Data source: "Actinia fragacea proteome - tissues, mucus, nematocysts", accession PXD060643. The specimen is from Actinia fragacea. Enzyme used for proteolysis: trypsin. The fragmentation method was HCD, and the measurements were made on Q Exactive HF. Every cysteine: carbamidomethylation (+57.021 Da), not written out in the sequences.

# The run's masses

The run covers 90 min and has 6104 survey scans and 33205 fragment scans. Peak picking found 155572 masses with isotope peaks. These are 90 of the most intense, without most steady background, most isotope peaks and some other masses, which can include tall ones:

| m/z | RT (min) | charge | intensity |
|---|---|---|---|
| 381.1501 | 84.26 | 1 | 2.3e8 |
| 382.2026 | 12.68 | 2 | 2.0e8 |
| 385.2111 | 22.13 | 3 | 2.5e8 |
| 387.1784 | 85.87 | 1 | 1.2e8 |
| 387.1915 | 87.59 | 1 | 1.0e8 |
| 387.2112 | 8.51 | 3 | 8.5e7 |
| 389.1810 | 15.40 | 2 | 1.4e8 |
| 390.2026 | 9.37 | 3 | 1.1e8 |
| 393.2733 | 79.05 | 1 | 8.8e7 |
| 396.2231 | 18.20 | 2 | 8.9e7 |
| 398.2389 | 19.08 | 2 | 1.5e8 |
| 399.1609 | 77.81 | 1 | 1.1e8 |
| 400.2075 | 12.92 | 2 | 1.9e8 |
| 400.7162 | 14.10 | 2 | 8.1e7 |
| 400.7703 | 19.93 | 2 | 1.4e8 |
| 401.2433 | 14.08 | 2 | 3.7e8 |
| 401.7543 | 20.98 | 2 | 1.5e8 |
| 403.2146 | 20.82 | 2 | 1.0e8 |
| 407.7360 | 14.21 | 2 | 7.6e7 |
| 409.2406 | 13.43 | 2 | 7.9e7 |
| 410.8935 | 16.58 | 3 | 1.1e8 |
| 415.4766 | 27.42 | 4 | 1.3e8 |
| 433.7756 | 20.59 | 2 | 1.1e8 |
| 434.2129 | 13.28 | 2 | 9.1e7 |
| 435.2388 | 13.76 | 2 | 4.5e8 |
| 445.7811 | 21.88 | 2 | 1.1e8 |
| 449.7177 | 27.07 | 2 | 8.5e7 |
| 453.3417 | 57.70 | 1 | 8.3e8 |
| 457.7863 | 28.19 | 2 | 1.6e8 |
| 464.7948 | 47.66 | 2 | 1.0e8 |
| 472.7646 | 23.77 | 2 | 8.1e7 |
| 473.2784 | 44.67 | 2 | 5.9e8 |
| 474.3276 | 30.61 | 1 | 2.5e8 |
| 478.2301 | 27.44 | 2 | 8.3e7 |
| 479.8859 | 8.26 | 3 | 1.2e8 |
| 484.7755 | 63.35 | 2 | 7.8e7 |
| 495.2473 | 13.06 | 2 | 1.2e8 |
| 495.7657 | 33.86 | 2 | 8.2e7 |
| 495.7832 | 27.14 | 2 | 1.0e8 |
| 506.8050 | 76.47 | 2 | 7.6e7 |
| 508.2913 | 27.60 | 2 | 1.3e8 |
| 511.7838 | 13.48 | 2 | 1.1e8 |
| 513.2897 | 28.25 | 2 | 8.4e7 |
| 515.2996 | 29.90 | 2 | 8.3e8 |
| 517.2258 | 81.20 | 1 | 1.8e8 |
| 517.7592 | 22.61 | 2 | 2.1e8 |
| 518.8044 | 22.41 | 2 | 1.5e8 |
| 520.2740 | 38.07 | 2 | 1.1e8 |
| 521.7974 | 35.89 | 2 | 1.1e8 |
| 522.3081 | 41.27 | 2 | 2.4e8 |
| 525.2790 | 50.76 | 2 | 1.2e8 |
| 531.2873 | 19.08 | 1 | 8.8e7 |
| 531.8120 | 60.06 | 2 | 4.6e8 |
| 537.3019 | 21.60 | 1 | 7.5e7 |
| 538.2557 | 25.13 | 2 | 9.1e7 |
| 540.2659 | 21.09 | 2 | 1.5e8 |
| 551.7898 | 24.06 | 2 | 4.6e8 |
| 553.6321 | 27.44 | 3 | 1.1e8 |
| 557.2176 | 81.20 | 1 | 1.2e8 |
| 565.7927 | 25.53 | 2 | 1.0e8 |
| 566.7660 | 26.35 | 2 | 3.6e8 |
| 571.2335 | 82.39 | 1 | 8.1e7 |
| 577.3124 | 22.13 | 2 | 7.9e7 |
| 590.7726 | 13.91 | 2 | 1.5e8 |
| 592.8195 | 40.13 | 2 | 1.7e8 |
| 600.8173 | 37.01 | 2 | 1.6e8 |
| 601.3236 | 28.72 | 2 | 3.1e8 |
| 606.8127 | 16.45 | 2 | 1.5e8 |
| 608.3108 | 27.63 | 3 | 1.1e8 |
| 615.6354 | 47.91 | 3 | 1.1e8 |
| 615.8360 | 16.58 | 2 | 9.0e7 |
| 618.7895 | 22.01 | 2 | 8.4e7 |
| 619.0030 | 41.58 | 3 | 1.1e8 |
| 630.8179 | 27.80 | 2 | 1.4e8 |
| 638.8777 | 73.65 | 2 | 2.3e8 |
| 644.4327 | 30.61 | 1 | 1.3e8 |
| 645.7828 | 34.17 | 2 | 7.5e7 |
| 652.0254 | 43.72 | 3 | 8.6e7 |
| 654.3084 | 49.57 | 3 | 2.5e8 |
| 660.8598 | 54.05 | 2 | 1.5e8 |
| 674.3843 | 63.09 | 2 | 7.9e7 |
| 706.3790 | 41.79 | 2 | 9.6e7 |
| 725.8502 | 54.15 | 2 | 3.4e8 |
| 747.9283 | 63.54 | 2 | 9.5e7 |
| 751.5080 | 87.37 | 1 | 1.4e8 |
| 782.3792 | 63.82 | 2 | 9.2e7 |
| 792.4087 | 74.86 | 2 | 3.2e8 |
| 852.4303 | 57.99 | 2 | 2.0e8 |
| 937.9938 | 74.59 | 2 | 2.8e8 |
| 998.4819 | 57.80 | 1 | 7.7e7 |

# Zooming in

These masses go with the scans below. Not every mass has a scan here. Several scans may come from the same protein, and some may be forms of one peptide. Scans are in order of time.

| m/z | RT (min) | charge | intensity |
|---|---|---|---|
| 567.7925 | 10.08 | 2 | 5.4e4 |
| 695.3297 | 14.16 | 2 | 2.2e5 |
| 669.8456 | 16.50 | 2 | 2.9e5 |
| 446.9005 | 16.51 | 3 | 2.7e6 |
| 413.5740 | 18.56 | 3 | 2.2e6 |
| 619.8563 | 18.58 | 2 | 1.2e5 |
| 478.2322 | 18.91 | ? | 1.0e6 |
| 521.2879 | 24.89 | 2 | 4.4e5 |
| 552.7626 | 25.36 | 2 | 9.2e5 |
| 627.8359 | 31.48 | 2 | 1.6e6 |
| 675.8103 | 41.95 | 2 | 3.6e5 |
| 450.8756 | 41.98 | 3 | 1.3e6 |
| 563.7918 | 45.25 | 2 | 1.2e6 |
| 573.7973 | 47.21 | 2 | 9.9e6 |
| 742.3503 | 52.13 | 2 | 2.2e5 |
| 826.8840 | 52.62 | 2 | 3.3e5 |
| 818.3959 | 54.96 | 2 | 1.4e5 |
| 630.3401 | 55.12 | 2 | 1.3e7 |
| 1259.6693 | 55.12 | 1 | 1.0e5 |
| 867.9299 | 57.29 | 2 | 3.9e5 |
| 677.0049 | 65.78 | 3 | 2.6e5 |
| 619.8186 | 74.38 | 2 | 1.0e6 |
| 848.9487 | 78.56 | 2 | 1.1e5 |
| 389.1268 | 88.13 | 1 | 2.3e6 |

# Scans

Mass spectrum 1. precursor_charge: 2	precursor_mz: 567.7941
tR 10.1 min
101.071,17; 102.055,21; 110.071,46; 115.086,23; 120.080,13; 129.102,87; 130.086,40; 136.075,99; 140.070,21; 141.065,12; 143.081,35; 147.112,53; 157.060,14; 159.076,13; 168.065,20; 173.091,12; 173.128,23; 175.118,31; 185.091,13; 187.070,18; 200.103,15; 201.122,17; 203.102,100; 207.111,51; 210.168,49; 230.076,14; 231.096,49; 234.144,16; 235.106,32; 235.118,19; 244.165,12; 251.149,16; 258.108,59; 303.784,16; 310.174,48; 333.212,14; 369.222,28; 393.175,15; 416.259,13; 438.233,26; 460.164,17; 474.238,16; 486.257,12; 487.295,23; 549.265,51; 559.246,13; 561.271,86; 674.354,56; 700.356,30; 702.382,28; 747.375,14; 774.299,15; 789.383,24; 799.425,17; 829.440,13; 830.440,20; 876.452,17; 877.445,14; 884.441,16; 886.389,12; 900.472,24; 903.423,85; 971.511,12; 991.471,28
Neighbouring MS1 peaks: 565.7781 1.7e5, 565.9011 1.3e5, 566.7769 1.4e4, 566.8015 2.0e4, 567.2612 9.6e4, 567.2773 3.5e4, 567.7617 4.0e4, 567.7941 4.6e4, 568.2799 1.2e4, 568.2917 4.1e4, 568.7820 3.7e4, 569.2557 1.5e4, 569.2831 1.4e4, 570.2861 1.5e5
Ranking:
- YATVTHVESK: 0.98
Annotation:
mz,ion
102.055,imm(E)
110.071,imm(H)
129.102,y1-18
130.086,y1-17
136.075,imm(Y)
147.112,y1
207.111,a2
234.144,y2
235.106,b2
486.257,y9^2+
700.356,y6
799.425,y7
900.472,y8
971.511,y9

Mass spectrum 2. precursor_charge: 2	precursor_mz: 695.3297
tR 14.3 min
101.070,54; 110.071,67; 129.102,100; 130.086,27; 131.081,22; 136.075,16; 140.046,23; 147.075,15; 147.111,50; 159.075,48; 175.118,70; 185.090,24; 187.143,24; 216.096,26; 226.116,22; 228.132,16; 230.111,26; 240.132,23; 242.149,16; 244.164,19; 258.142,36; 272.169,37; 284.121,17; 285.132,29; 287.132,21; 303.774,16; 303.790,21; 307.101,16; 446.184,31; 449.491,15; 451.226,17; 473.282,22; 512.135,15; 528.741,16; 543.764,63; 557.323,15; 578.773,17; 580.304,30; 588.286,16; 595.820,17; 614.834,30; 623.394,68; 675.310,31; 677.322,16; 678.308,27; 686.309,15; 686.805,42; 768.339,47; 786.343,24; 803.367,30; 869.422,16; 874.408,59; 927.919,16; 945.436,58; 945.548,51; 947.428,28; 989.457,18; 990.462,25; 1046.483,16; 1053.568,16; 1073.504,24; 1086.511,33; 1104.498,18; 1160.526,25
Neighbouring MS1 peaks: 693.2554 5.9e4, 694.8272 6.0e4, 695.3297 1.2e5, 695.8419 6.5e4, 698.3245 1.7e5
Ranking:
- SAASQAAQSHFER: 0.99
Annotation:
mz,ion
101.070,imm(Q)
110.071,imm(H)
131.081,a2
159.075,b2
175.118,y1
230.111,b3
287.132,y2-17
451.226,y3
528.741,y9-17^2+
588.286,y4
675.310,y5
686.309,precursor-18^2+
686.805,precursor-17^2+
786.343,y6-17
803.367,y6
874.408,y7
945.436,y8
1073.504,y9
1086.511,b11
1160.526,y10

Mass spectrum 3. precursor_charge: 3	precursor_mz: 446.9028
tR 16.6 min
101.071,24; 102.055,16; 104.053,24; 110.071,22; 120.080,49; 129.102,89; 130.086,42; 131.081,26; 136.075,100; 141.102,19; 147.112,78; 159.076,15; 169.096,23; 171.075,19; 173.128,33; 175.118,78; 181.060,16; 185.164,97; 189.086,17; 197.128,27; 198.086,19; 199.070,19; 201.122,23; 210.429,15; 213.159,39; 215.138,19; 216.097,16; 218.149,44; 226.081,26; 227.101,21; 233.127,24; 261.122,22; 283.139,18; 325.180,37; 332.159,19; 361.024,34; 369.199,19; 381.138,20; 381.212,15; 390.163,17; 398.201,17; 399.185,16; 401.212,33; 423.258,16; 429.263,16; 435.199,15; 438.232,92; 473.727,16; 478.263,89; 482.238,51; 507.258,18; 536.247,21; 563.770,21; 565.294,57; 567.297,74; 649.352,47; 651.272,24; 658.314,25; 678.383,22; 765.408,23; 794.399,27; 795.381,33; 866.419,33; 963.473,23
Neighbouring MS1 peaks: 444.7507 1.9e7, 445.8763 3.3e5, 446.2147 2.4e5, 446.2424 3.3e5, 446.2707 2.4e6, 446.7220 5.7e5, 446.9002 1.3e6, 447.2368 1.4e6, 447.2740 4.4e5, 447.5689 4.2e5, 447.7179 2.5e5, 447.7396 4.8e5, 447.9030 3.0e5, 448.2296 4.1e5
Ranking:
- IVYPANNPTGHR: 0.99
Annotation:
mz,ion
110.071,imm(H)
136.075,imm(Y)
175.118,y1
185.164,a2
213.159,b2
283.139,internal PAN
332.159,internal YPA
369.199,y3
473.727,y9-17^2+
482.238,y9^2+
563.770,y10^2+
567.297,y5
795.381,y7
866.419,y8
963.473,y9

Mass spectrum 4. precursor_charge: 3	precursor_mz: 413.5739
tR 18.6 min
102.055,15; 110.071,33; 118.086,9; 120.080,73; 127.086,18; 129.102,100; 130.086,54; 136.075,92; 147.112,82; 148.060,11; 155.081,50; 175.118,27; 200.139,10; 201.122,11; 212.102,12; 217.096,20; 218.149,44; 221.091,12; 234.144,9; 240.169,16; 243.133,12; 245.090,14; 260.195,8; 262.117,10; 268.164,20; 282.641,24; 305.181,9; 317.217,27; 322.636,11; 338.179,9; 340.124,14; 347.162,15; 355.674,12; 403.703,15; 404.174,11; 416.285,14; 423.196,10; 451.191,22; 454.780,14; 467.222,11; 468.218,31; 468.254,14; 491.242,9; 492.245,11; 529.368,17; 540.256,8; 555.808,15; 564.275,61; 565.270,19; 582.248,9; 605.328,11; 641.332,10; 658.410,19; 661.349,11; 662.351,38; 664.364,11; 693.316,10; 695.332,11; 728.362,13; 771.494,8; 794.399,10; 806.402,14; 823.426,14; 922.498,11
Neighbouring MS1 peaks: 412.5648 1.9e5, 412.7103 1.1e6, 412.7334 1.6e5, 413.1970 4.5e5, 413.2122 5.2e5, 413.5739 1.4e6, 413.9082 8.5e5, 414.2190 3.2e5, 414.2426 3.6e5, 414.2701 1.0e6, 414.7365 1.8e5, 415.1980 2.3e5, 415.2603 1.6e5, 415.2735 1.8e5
Ranking:
- KSDHLELVVAK: 0.99
Annotation:
mz,ion
102.055,imm(E)
110.071,imm(H)
129.102,y1-18
130.086,y1-17
147.112,y1
200.139,y2-18
201.122,y2-17
218.149,y2
243.133,internal LE
282.641,b5-17^2+
317.217,y3
340.124,internal SDH
347.162,b6-17^2+
355.674,b6^2+
403.703,b7-17^2+
416.285,y4
451.191,b4-17
454.780,y8^2+
468.218,b4
529.368,y5
555.808,y10^2+
564.275,b5-17
658.410,y6
693.316,b6-17
771.494,y7
806.402,b7-17
823.426,b7
922.498,b8

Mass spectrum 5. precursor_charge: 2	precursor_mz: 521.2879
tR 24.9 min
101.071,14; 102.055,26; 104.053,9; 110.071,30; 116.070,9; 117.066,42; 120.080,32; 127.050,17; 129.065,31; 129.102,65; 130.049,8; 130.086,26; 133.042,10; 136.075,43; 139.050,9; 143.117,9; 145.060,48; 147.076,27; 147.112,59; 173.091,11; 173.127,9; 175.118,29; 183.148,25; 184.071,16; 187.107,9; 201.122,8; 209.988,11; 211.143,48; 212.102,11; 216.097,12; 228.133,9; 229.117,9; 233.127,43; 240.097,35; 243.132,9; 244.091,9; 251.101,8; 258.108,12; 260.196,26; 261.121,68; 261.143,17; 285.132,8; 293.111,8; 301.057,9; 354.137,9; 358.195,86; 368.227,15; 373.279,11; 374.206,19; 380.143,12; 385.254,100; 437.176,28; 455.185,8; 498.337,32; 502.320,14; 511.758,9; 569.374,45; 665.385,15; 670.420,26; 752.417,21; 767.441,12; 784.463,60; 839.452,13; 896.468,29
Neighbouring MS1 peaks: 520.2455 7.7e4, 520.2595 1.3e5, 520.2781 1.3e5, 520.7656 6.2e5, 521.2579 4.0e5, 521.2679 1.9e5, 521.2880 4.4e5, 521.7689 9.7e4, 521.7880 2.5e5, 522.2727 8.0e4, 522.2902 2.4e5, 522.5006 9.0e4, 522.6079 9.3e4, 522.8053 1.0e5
Ranking:
- EQNTAIPLR: 0.99
Annotation:
mz,ion
101.071,imm(Q)
102.055,a1
175.118,y1
240.097,b2-18
258.108,b2
354.137,b3-18
368.227,y3-17
385.254,y3
455.185,b4-18
498.337,y4
569.374,y5
670.420,y6
767.441,y7-17
784.463,y7

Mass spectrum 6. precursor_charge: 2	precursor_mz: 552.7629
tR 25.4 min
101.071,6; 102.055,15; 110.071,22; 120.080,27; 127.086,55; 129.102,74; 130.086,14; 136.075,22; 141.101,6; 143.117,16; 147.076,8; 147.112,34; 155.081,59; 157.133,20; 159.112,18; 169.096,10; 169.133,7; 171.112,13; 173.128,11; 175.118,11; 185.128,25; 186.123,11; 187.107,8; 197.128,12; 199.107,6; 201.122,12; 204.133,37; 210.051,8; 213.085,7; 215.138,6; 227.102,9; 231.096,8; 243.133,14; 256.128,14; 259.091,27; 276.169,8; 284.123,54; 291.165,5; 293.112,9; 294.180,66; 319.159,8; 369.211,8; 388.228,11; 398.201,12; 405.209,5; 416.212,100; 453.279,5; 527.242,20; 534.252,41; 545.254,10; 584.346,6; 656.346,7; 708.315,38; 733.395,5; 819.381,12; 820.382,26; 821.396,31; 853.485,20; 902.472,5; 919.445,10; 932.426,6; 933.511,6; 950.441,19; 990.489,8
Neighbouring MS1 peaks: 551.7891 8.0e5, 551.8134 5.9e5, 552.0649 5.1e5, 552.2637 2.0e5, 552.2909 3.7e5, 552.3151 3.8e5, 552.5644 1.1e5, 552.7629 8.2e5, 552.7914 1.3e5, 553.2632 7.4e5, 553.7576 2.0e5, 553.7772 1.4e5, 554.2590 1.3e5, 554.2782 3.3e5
Ranking:
- GPELYEPDGK: 0.99
Annotation:
mz,ion
102.055,imm(E)
127.086,a2
129.102,y1-18
130.086,y1-17
136.075,imm(Y)
147.112,y1
155.081,b2
186.123,y2-18
187.107,y2-17
199.107,internal PE-28
204.133,y2
213.085,internal PD
215.138,internal EL-28
227.102,internal PE
243.133,internal EL
256.128,a3
284.123,b3
293.112,internal YE
319.159,y3
398.201,y4-18
416.212,y4
527.242,y5-18
545.254,y5
708.315,y6
821.396,y7
932.426,y8-18
950.441,y8

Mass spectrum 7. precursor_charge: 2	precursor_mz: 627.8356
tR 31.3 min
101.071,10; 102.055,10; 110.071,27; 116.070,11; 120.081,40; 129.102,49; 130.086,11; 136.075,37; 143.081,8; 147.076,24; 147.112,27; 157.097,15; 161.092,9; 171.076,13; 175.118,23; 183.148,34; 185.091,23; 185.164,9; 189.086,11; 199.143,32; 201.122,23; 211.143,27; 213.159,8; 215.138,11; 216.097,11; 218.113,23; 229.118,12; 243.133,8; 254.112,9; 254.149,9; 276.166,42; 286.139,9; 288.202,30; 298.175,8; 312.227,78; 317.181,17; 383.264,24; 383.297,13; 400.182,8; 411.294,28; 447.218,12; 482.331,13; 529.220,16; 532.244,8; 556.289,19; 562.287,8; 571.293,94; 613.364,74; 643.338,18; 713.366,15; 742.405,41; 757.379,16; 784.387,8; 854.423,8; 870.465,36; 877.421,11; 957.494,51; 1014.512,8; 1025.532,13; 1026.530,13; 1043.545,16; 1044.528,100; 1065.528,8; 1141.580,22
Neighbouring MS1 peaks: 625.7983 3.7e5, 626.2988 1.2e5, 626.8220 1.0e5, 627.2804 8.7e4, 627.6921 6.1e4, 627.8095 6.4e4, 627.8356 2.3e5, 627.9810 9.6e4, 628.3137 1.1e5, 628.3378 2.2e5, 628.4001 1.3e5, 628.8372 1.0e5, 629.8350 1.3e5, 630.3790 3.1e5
Ranking:
- LPSSQEPVELR: 0.99
Annotation:
mz,ion
101.071,imm(Q)
102.055,imm(E)
175.118,y1
183.148,a2
211.143,b2
288.202,y2
298.175,b3
400.182,internal PSSQ
529.220,internal PSSQE
562.287,y10-18^2+
571.293,y10^2+
613.364,y5
742.405,y6
870.465,y7
957.494,y8
1044.528,y9
1141.580,y10

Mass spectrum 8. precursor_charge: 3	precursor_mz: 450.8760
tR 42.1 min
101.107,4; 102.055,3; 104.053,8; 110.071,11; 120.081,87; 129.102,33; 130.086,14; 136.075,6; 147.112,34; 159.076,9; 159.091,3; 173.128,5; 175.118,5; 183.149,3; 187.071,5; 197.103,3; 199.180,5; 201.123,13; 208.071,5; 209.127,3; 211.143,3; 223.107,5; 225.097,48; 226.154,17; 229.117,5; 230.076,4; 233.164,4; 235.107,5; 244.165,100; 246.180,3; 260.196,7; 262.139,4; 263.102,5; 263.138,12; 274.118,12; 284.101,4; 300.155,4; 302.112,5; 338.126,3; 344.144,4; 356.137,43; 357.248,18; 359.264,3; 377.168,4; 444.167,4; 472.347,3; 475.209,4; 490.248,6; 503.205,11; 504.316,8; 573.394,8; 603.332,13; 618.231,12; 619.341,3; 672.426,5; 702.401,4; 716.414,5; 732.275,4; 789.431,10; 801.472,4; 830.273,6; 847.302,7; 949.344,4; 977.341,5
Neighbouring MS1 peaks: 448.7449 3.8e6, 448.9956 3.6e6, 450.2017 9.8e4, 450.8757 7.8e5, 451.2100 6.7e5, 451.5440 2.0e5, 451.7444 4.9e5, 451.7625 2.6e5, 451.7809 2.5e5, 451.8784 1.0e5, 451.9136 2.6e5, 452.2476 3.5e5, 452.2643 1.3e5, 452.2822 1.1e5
Ranking:
- SHMFDNDFIPK: 0.99
Annotation:
mz,ion
101.107,imm(K)
104.053,imm(M)
110.071,imm(H)
120.081,imm(F)
129.102,y1-18
130.086,y1-17
147.112,y1
183.149,internal IP-28
197.103,a2
211.143,internal IP
225.097,b2
226.154,y2-18
230.076,internal DN
235.107,internal FD-28
244.165,y2
263.102,internal FD
338.126,b3-18
356.137,b3
357.248,y3
475.209,a4
503.205,b4
504.316,y4
618.231,b5
619.341,y5
732.275,b6
830.273,b7-17
847.302,b7
977.341,b8-17

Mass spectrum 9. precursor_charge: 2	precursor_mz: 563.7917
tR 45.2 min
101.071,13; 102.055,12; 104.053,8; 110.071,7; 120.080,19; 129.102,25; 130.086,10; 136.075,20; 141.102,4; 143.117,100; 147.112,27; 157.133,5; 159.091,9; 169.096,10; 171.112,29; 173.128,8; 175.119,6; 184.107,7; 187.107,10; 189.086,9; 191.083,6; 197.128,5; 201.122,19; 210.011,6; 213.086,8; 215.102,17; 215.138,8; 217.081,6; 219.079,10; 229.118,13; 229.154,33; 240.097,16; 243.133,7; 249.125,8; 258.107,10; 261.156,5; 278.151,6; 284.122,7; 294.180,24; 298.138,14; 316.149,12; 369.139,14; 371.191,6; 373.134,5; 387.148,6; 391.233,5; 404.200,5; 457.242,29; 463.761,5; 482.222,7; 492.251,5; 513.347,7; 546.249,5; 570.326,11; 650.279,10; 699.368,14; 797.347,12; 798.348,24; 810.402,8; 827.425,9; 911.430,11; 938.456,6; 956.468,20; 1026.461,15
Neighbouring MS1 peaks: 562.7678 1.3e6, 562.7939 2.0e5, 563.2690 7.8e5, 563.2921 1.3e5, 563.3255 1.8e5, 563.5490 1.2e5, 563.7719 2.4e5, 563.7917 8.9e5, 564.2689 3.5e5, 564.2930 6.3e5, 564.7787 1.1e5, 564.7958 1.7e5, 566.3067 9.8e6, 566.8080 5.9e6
Ranking:
- GIEQEIYFK: 0.99
Annotation:
mz,ion
101.071,imm(Q)
102.055,imm(E)
120.080,imm(F)
129.102,y1-18
130.086,y1-17
136.075,imm(Y)
143.117,a2
147.112,y1
171.112,b2
215.138,internal IE-28
240.097,internal EQ-18
243.133,internal IE
258.107,internal EQ
294.180,y2
369.139,internal EQE-18
371.191,internal IEQ
387.148,internal EQE
457.242,y3
570.326,y4
699.368,y5
810.402,y6-17
827.425,y6
938.456,y7-18
956.468,y7

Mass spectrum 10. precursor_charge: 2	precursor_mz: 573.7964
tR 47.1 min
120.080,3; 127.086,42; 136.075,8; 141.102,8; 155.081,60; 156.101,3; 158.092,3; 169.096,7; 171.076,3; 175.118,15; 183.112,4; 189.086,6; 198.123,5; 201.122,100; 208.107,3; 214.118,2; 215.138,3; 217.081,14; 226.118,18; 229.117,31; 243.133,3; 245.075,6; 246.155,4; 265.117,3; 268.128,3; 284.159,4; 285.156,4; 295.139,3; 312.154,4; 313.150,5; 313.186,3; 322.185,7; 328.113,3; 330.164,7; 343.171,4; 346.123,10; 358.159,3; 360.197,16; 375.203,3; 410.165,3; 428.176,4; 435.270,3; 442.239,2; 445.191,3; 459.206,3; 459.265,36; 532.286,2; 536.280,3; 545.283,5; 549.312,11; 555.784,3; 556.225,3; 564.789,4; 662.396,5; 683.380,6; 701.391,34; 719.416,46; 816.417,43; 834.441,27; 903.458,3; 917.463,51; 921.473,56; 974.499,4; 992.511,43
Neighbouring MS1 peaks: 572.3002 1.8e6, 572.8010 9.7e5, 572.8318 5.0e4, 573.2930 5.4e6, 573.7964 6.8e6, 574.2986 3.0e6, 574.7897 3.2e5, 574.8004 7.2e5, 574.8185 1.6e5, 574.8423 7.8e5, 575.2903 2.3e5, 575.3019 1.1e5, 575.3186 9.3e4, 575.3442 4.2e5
Ranking:
- GPASDGLNIFR: 0.99
Annotation:
mz,ion
120.080,imm(F)
127.086,a2
141.102,internal PA-28
155.081,b2
158.092,y1-17
169.096,internal PA
175.118,y1
198.123,a3
208.107,b3-18
226.118,b3
285.156,a4
295.139,b4-18
313.150,b4
322.185,y2
375.203,internal NIF
410.165,b5-18
428.176,b5
435.270,y3
532.286,y4-17
536.280,y10-18^2+
545.283,y10^2+
549.312,y4
564.789,precursor-18^2+
662.396,y5
719.416,y6
834.441,y7
903.458,y8-18
921.473,y8
974.499,y9-18
992.511,y9

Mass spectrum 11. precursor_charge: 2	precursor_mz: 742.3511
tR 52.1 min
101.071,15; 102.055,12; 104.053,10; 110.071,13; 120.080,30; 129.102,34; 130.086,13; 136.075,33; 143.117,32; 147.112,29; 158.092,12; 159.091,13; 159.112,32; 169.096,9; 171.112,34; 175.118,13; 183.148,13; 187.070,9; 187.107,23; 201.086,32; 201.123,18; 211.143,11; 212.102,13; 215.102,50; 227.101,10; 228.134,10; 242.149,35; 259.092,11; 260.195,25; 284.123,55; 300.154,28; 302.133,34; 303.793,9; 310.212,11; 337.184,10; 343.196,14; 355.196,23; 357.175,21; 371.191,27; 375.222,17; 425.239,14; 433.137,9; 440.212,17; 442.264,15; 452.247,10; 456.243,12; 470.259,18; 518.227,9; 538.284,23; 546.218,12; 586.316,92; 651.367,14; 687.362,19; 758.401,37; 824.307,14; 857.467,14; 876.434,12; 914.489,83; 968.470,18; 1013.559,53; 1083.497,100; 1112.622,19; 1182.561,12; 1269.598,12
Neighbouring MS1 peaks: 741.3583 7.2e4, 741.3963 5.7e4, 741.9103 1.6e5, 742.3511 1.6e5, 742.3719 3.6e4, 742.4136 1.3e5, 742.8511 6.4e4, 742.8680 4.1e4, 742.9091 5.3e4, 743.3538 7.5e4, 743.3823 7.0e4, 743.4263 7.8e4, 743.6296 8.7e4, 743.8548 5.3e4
Ranking:
- VDSVN(deam)GMEIYDIK: 0.99
Annotation:
mz,ion
102.055,imm(E)
104.053,imm(M)
129.102,y1-18
130.086,y1-17
136.075,imm(Y)
147.112,y1
187.107,a2
215.102,b2
260.195,y2
284.123,b3-18
302.133,b3
375.222,y3
433.137,internal N(deam)GME
538.284,y4
651.367,y5
968.470,y8
1083.497,y9
1182.561,y10
1269.598,y11

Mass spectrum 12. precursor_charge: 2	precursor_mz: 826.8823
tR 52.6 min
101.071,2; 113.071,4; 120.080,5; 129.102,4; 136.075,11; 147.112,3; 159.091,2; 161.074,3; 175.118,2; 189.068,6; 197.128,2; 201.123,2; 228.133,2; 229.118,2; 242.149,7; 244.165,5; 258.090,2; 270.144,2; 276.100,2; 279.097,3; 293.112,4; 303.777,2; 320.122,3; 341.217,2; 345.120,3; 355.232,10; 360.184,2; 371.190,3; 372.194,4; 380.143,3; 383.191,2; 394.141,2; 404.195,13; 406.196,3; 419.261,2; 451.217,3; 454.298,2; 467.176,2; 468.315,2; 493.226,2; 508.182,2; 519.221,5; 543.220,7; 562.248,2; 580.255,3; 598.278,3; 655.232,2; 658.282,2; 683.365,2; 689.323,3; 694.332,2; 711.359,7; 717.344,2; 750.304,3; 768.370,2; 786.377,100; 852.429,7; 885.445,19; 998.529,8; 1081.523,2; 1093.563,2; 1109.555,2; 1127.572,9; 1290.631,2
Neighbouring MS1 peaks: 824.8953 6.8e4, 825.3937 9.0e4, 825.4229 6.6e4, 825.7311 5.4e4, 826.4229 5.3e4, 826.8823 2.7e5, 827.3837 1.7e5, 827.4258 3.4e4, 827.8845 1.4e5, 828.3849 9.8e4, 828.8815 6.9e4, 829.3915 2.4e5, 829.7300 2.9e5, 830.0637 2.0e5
Ranking:
- GM(ox)SSFELVPGIDCPK: 0.99
Annotation:
mz,ion
120.080,imm(F)
129.102,y1-18
147.112,y1
197.128,internal VP
201.123,internal ID-28
229.118,internal ID
244.165,y2
258.090,internal CP
383.191,internal PGID
404.195,y3
508.182,b5-18
519.221,y4
543.220,internal PGIDC
655.232,b6
689.323,y6
750.304,b7-18
768.370,y7-18
786.377,y7
885.445,y8
998.529,y9
1109.555,y10-18
1127.572,y10

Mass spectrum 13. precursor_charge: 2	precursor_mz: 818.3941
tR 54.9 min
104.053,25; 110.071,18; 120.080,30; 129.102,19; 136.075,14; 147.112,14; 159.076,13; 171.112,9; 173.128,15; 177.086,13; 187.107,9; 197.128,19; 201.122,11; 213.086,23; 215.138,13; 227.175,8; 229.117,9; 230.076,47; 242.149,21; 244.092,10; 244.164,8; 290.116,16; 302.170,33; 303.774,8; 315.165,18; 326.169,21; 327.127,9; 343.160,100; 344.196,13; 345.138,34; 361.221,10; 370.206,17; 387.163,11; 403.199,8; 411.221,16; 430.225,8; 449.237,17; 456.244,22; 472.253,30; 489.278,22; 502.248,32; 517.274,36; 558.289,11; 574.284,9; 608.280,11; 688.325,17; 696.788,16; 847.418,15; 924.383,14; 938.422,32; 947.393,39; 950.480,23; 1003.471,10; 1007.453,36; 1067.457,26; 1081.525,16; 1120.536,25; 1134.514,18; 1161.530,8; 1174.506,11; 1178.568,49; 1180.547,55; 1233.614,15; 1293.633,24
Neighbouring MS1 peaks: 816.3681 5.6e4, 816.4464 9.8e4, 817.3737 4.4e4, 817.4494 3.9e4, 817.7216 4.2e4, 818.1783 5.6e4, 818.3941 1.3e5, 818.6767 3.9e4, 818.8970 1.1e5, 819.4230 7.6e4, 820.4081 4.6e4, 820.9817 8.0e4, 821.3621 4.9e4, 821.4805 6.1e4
Ranking:
- NDLILESYGGYTYK: 0.99
Annotation:
mz,ion
129.102,y1-18
136.075,imm(Y)
147.112,y1
230.076,b2
315.165,a3
343.160,b3
411.221,y3
456.244,b4
574.284,y4
688.325,y6
938.422,y8
1067.457,y9
1180.547,y10
1293.633,y11

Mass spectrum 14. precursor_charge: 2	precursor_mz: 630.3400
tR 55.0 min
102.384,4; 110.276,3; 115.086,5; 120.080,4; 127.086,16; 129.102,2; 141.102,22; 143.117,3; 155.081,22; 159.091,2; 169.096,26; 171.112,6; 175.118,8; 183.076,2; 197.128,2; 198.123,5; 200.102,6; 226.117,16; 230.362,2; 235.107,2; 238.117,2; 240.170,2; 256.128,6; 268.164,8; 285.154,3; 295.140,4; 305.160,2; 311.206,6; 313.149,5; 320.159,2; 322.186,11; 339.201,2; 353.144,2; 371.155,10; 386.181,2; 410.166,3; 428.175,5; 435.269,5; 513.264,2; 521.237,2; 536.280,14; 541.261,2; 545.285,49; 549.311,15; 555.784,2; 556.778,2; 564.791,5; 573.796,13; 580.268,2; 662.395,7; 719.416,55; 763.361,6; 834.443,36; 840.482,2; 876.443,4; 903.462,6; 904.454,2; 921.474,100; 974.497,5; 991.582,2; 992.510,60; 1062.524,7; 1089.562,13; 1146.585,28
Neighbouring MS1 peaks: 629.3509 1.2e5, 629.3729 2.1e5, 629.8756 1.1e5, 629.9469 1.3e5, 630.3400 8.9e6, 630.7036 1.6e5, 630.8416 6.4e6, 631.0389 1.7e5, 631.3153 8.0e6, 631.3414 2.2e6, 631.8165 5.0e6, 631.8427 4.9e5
Against scan 10, this peptide measures about 113.09 Da heavier. Recurring here: scan 10's y3, y4, y5, y6, y7, y8, y9 and y10^2+. Moved by the same mass: scan 10's b2 to 268.164 (b3 here), b3 to 339.201 (b4 here), b5 to 541.261 (b6 here).
Ranking:
- IGPASDGLNIFR: 0.99
Annotation:
mz,ion
120.080,imm(F)
127.086,internal GP-28
141.102,internal PA-28
143.117,a2
155.081,internal GP
169.096,internal PA
171.112,b2
175.118,y1
226.117,internal GPA
238.117,internal PAS-18
240.170,a3
256.128,internal PAS
268.164,b3
285.154,internal GLN
305.160,y2-17
311.206,a4
313.149,internal GPAS
322.186,y2
339.201,b4
371.155,internal PASD
428.175,internal PASDG
435.269,y3
513.264,a6
536.280,y10-18^2+
541.261,b6
545.285,y10^2+
549.311,y4
564.791,y11-18^2+
573.796,y11^2+
580.268,b7-18
662.395,y5
719.416,y6
834.443,y7
903.462,y8-18
904.454,y8-17
921.474,y8
974.497,y9-18
992.510,y9
1089.562,y10
1146.585,y11

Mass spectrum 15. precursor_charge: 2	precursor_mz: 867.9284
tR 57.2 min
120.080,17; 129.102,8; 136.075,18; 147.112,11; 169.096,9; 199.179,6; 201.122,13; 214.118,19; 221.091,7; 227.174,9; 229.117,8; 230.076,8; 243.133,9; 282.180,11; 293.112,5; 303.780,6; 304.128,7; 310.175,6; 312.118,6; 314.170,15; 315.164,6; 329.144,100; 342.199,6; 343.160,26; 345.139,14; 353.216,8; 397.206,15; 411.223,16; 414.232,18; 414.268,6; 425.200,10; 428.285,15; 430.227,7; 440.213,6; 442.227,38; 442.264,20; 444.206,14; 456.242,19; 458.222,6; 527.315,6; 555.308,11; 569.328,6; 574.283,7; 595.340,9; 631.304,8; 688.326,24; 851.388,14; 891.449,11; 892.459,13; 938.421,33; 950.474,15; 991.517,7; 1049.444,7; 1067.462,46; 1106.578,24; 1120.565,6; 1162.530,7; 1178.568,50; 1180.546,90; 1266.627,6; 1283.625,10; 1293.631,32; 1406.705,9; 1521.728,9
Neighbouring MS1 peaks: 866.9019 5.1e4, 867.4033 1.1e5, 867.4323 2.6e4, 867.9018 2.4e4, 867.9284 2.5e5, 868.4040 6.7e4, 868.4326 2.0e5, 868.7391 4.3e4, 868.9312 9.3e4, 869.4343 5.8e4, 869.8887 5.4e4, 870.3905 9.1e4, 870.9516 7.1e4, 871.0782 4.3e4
Relative to scan 13, this peptide measures about 99.07 Da heavier. Recurring here: scan 13's y1, y3, y4, y6, y8, y9, y10 and y11. Moved by the same mass: scan 13's b2 to 329.144 (b3 here), b3 to 442.227 (b4 here), b4 to 555.308 (b5 here).
Ranking:
- VNDLILESYGGYTYK: 0.99
Annotation:
mz,ion
129.102,y1-18
136.075,imm(Y)
147.112,y1
199.179,internal LI-28
201.122,internal DL-28
214.118,b2
221.091,internal YG
227.174,internal LI
229.117,internal DL
230.076,internal ND
243.133,internal LE
310.175,y2
312.118,b3-17
329.144,b3
342.199,internal DLI
343.160,internal NDL
411.223,y3
414.232,a4
425.200,b4-17
442.227,b4
456.242,internal NDLI
527.315,a5
555.308,b5
574.283,y4
631.304,y5
688.326,y6
851.388,y7
938.421,y8
1049.444,y9-18
1067.462,y9
1162.530,y10-18
1180.546,y10
1293.631,y11
1406.705,y12
1521.728,y13

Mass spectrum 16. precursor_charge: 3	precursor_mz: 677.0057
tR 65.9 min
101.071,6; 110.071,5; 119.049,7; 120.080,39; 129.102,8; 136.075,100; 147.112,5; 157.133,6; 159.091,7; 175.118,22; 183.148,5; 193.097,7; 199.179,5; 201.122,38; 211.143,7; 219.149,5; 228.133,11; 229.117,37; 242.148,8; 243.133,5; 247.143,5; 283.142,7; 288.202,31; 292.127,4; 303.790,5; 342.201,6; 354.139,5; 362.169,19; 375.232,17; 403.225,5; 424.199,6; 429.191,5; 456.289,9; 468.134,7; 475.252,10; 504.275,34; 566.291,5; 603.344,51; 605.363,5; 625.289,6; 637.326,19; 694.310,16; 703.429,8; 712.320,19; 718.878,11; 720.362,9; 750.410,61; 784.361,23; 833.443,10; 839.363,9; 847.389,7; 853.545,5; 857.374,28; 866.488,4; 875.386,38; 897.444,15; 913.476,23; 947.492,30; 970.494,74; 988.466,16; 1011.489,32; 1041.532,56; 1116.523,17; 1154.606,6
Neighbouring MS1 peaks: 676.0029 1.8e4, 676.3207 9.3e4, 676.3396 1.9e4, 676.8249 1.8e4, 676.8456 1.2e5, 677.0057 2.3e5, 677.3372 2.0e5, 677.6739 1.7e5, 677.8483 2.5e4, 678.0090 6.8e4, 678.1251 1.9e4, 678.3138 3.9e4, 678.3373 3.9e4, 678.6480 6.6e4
Ranking:
- EHSIGTSYLAGYFVESLR: 0.99
Annotation:
mz,ion
110.071,imm(H)
120.080,imm(F)
136.075,imm(Y)
175.118,y1
201.122,internal SI
219.149,internal FV-28
229.117,internal VE
242.148,internal LAG
247.143,internal FV
288.202,y2
292.127,internal AGY
354.139,b3
375.232,y3
429.191,b8-18^2+
504.275,y4
603.344,y5
625.289,b6
694.310,b7-18
712.320,b7
750.410,y6
847.389,a8
857.374,b8-18
875.386,b8
913.476,y7
970.494,y8
988.466,b9
1041.532,y9
1116.523,b11
1154.606,y10

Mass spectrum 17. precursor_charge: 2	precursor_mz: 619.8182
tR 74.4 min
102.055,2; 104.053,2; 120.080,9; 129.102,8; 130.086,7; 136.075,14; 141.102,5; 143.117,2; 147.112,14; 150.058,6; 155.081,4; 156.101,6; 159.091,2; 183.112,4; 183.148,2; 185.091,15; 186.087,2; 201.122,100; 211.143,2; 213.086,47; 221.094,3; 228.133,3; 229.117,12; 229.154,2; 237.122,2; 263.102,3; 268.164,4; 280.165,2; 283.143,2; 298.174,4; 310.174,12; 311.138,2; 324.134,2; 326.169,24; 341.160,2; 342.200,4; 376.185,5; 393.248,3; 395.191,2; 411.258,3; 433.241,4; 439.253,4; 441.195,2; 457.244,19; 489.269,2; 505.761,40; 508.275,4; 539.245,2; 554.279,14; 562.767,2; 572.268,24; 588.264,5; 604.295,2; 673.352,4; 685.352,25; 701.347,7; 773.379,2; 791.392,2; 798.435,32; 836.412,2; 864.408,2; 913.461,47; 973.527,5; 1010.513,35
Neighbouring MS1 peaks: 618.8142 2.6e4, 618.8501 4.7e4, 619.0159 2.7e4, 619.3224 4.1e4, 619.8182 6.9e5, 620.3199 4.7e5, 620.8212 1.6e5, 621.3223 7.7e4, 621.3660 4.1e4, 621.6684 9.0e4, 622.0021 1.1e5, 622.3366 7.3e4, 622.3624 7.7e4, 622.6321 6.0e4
Ranking:
- DIPDIIDFYK: 0.99
Annotation:
mz,ion
120.080,imm(F)
129.102,y1-18
130.086,y1-17
136.075,imm(Y)
147.112,y1
183.148,internal IP-28
185.091,internal PD-28
201.122,a2
211.143,internal IP
213.086,internal PD
229.117,b2
263.102,internal DF
283.143,internal FY-28
298.174,a3
310.174,y2
311.138,internal FY
326.169,b3
342.200,internal DII
376.185,internal IDF
439.253,internal IPDI
441.195,b4
457.244,y3
489.269,internal IIDF
505.761,y8^2+
539.245,internal IDFY
554.279,b5
572.268,y4
685.352,y5
701.347,internal PDIIDF
798.435,y6
913.461,y7
1010.513,y8

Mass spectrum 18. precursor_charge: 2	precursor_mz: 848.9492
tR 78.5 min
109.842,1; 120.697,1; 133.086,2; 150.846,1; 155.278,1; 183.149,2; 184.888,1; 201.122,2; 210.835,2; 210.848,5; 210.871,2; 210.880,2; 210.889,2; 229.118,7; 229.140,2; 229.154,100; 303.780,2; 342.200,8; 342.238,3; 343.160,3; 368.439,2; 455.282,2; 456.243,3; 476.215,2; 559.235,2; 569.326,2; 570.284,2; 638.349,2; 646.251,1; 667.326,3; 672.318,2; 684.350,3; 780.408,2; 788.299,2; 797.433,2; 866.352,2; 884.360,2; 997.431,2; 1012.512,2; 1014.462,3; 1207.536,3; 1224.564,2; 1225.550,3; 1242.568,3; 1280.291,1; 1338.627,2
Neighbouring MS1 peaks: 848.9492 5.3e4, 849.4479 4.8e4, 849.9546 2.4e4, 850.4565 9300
Ranking:
- DILLNDLNTDDIIPL: 0.99
Annotation:
mz,ion
201.122,a2
229.118,b2
229.154,y2
342.200,b3
342.238,y3
343.160,internal LND
455.282,b4
456.243,internal LLND
569.326,b5
667.326,b6-17
684.350,b6
780.408,b7-17
797.433,b7
1012.512,b9
1224.564,b11-18
1225.550,b11-17
1242.568,b11
1338.627,b12-17

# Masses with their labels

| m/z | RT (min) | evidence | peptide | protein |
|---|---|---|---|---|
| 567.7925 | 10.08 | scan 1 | YATVTHVESK | Tight junction protein ZO-1-like isoform X1 (A0A6P8J083) |
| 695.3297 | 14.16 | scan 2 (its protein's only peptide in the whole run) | SAASQAAQSHFER | Cleavage and polyadenylation specificity factor subunit 6-like isoform X1 (A0A6P8IFR0) (rests on one peptide) |
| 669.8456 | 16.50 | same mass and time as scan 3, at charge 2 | IVYPANNPTGHR | Amine oxidase (A0A6P8J5B0) |
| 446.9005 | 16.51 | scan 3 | IVYPANNPTGHR | Amine oxidase (A0A6P8J5B0) |
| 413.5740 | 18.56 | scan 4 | KSDHLELVVAK | Tight junction protein ZO-1-like isoform X1 (A0A6P8J083) |
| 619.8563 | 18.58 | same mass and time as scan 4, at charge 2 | KSDHLELVVAK | Tight junction protein ZO-1-like isoform X1 (A0A6P8J083) |
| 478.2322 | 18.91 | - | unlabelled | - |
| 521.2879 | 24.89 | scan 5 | EQNTAIPLR | Amine oxidase (A0A6P8J5B0) |
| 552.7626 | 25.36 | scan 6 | GPELYEPDGK | Amine oxidase (A0A6P8J5B0) |
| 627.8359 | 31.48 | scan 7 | LPSSQEPVELR | Tight junction protein ZO-1-like isoform X1 (A0A6P8J083) |
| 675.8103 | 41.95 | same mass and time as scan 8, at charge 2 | SHMFDNDFIPK | Deoxynucleoside triphosphate triphosphohydrolase SAMHD1-like isoform X1 (A0A6P8I5Y8) |
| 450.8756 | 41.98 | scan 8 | SHMFDNDFIPK | Deoxynucleoside triphosphate triphosphohydrolase SAMHD1-like isoform X1 (A0A6P8I5Y8) |
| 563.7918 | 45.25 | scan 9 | GIEQEIYFK | Tight junction protein ZO-1-like isoform X1 (A0A6P8J083) |
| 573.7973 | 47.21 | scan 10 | GPASDGLNIFR | Uncharacterized protein LOC116300941 (A0A6P8IGE3) |
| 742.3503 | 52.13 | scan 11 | VDSVN(deam)GMEIYDIK | Amine oxidase (A0A6P8J5B0) |
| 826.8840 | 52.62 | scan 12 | GM(ox)SSFELVPGIDCPK | Amine oxidase (A0A6P8J5B0) |
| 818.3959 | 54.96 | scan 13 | NDLILESYGGYTYK | Amine oxidase (A0A6P8J5B0) |
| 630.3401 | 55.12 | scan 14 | IGPASDGLNIFR | Uncharacterized protein LOC116300941 (A0A6P8IGE3) |
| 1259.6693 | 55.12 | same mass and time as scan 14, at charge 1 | IGPASDGLNIFR | Uncharacterized protein LOC116300941 (A0A6P8IGE3) |
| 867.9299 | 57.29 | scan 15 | VNDLILESYGGYTYK | Amine oxidase (A0A6P8J5B0) |
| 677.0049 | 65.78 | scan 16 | EHSIGTSYLAGYFVESLR | Deoxynucleoside triphosphate triphosphohydrolase SAMHD1-like isoform X1 (A0A6P8I5Y8) |
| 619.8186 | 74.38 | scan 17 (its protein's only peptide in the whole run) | DIPDIIDFYK | Adapter molecule crk-like (A0A6P8J5I7) (rests on one peptide) |
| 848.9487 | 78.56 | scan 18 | DILLNDLNTDDIIPL | Tight junction protein ZO-1-like isoform X1 (A0A6P8J083) |
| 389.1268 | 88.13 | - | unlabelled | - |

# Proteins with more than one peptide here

- Scans 1, 4, 7, 9 and 18: 5 peptides of Tight junction protein ZO-1-like isoform X1 (LOC116307187, A0A6P8J083, Actinia tenebrosa). These scans cover residues 16-30, 394-404, 1210-1220, 1391-1400 and 1584-1592 of its 1685 residues.
- Scans 3, 5, 6, 11, 12, 13 and 15: 7 peptides of Amine oxidase (LOC116308551, A0A6P8J5B0, Actinia tenebrosa). These scans cover residues 170-181, 219-233, 349-358, 378-390, 429-443 and 470-478 of its 801 residues.
- Scans 8 and 16: 2 peptides of Deoxynucleoside triphosphate triphosphohydrolase SAMHD1-like isoform X1 (LOC116299486, A0A6P8I5Y8, Actinia tenebrosa). These scans cover residues 58-75 and 107-117 of its 503 residues.
- Scans 10 and 14: 2 peptides of Uncharacterized protein LOC116300941 (LOC116300941, A0A6P8IGE3, Actinia tenebrosa). These scans cover residues 115-126 of its 209 residues.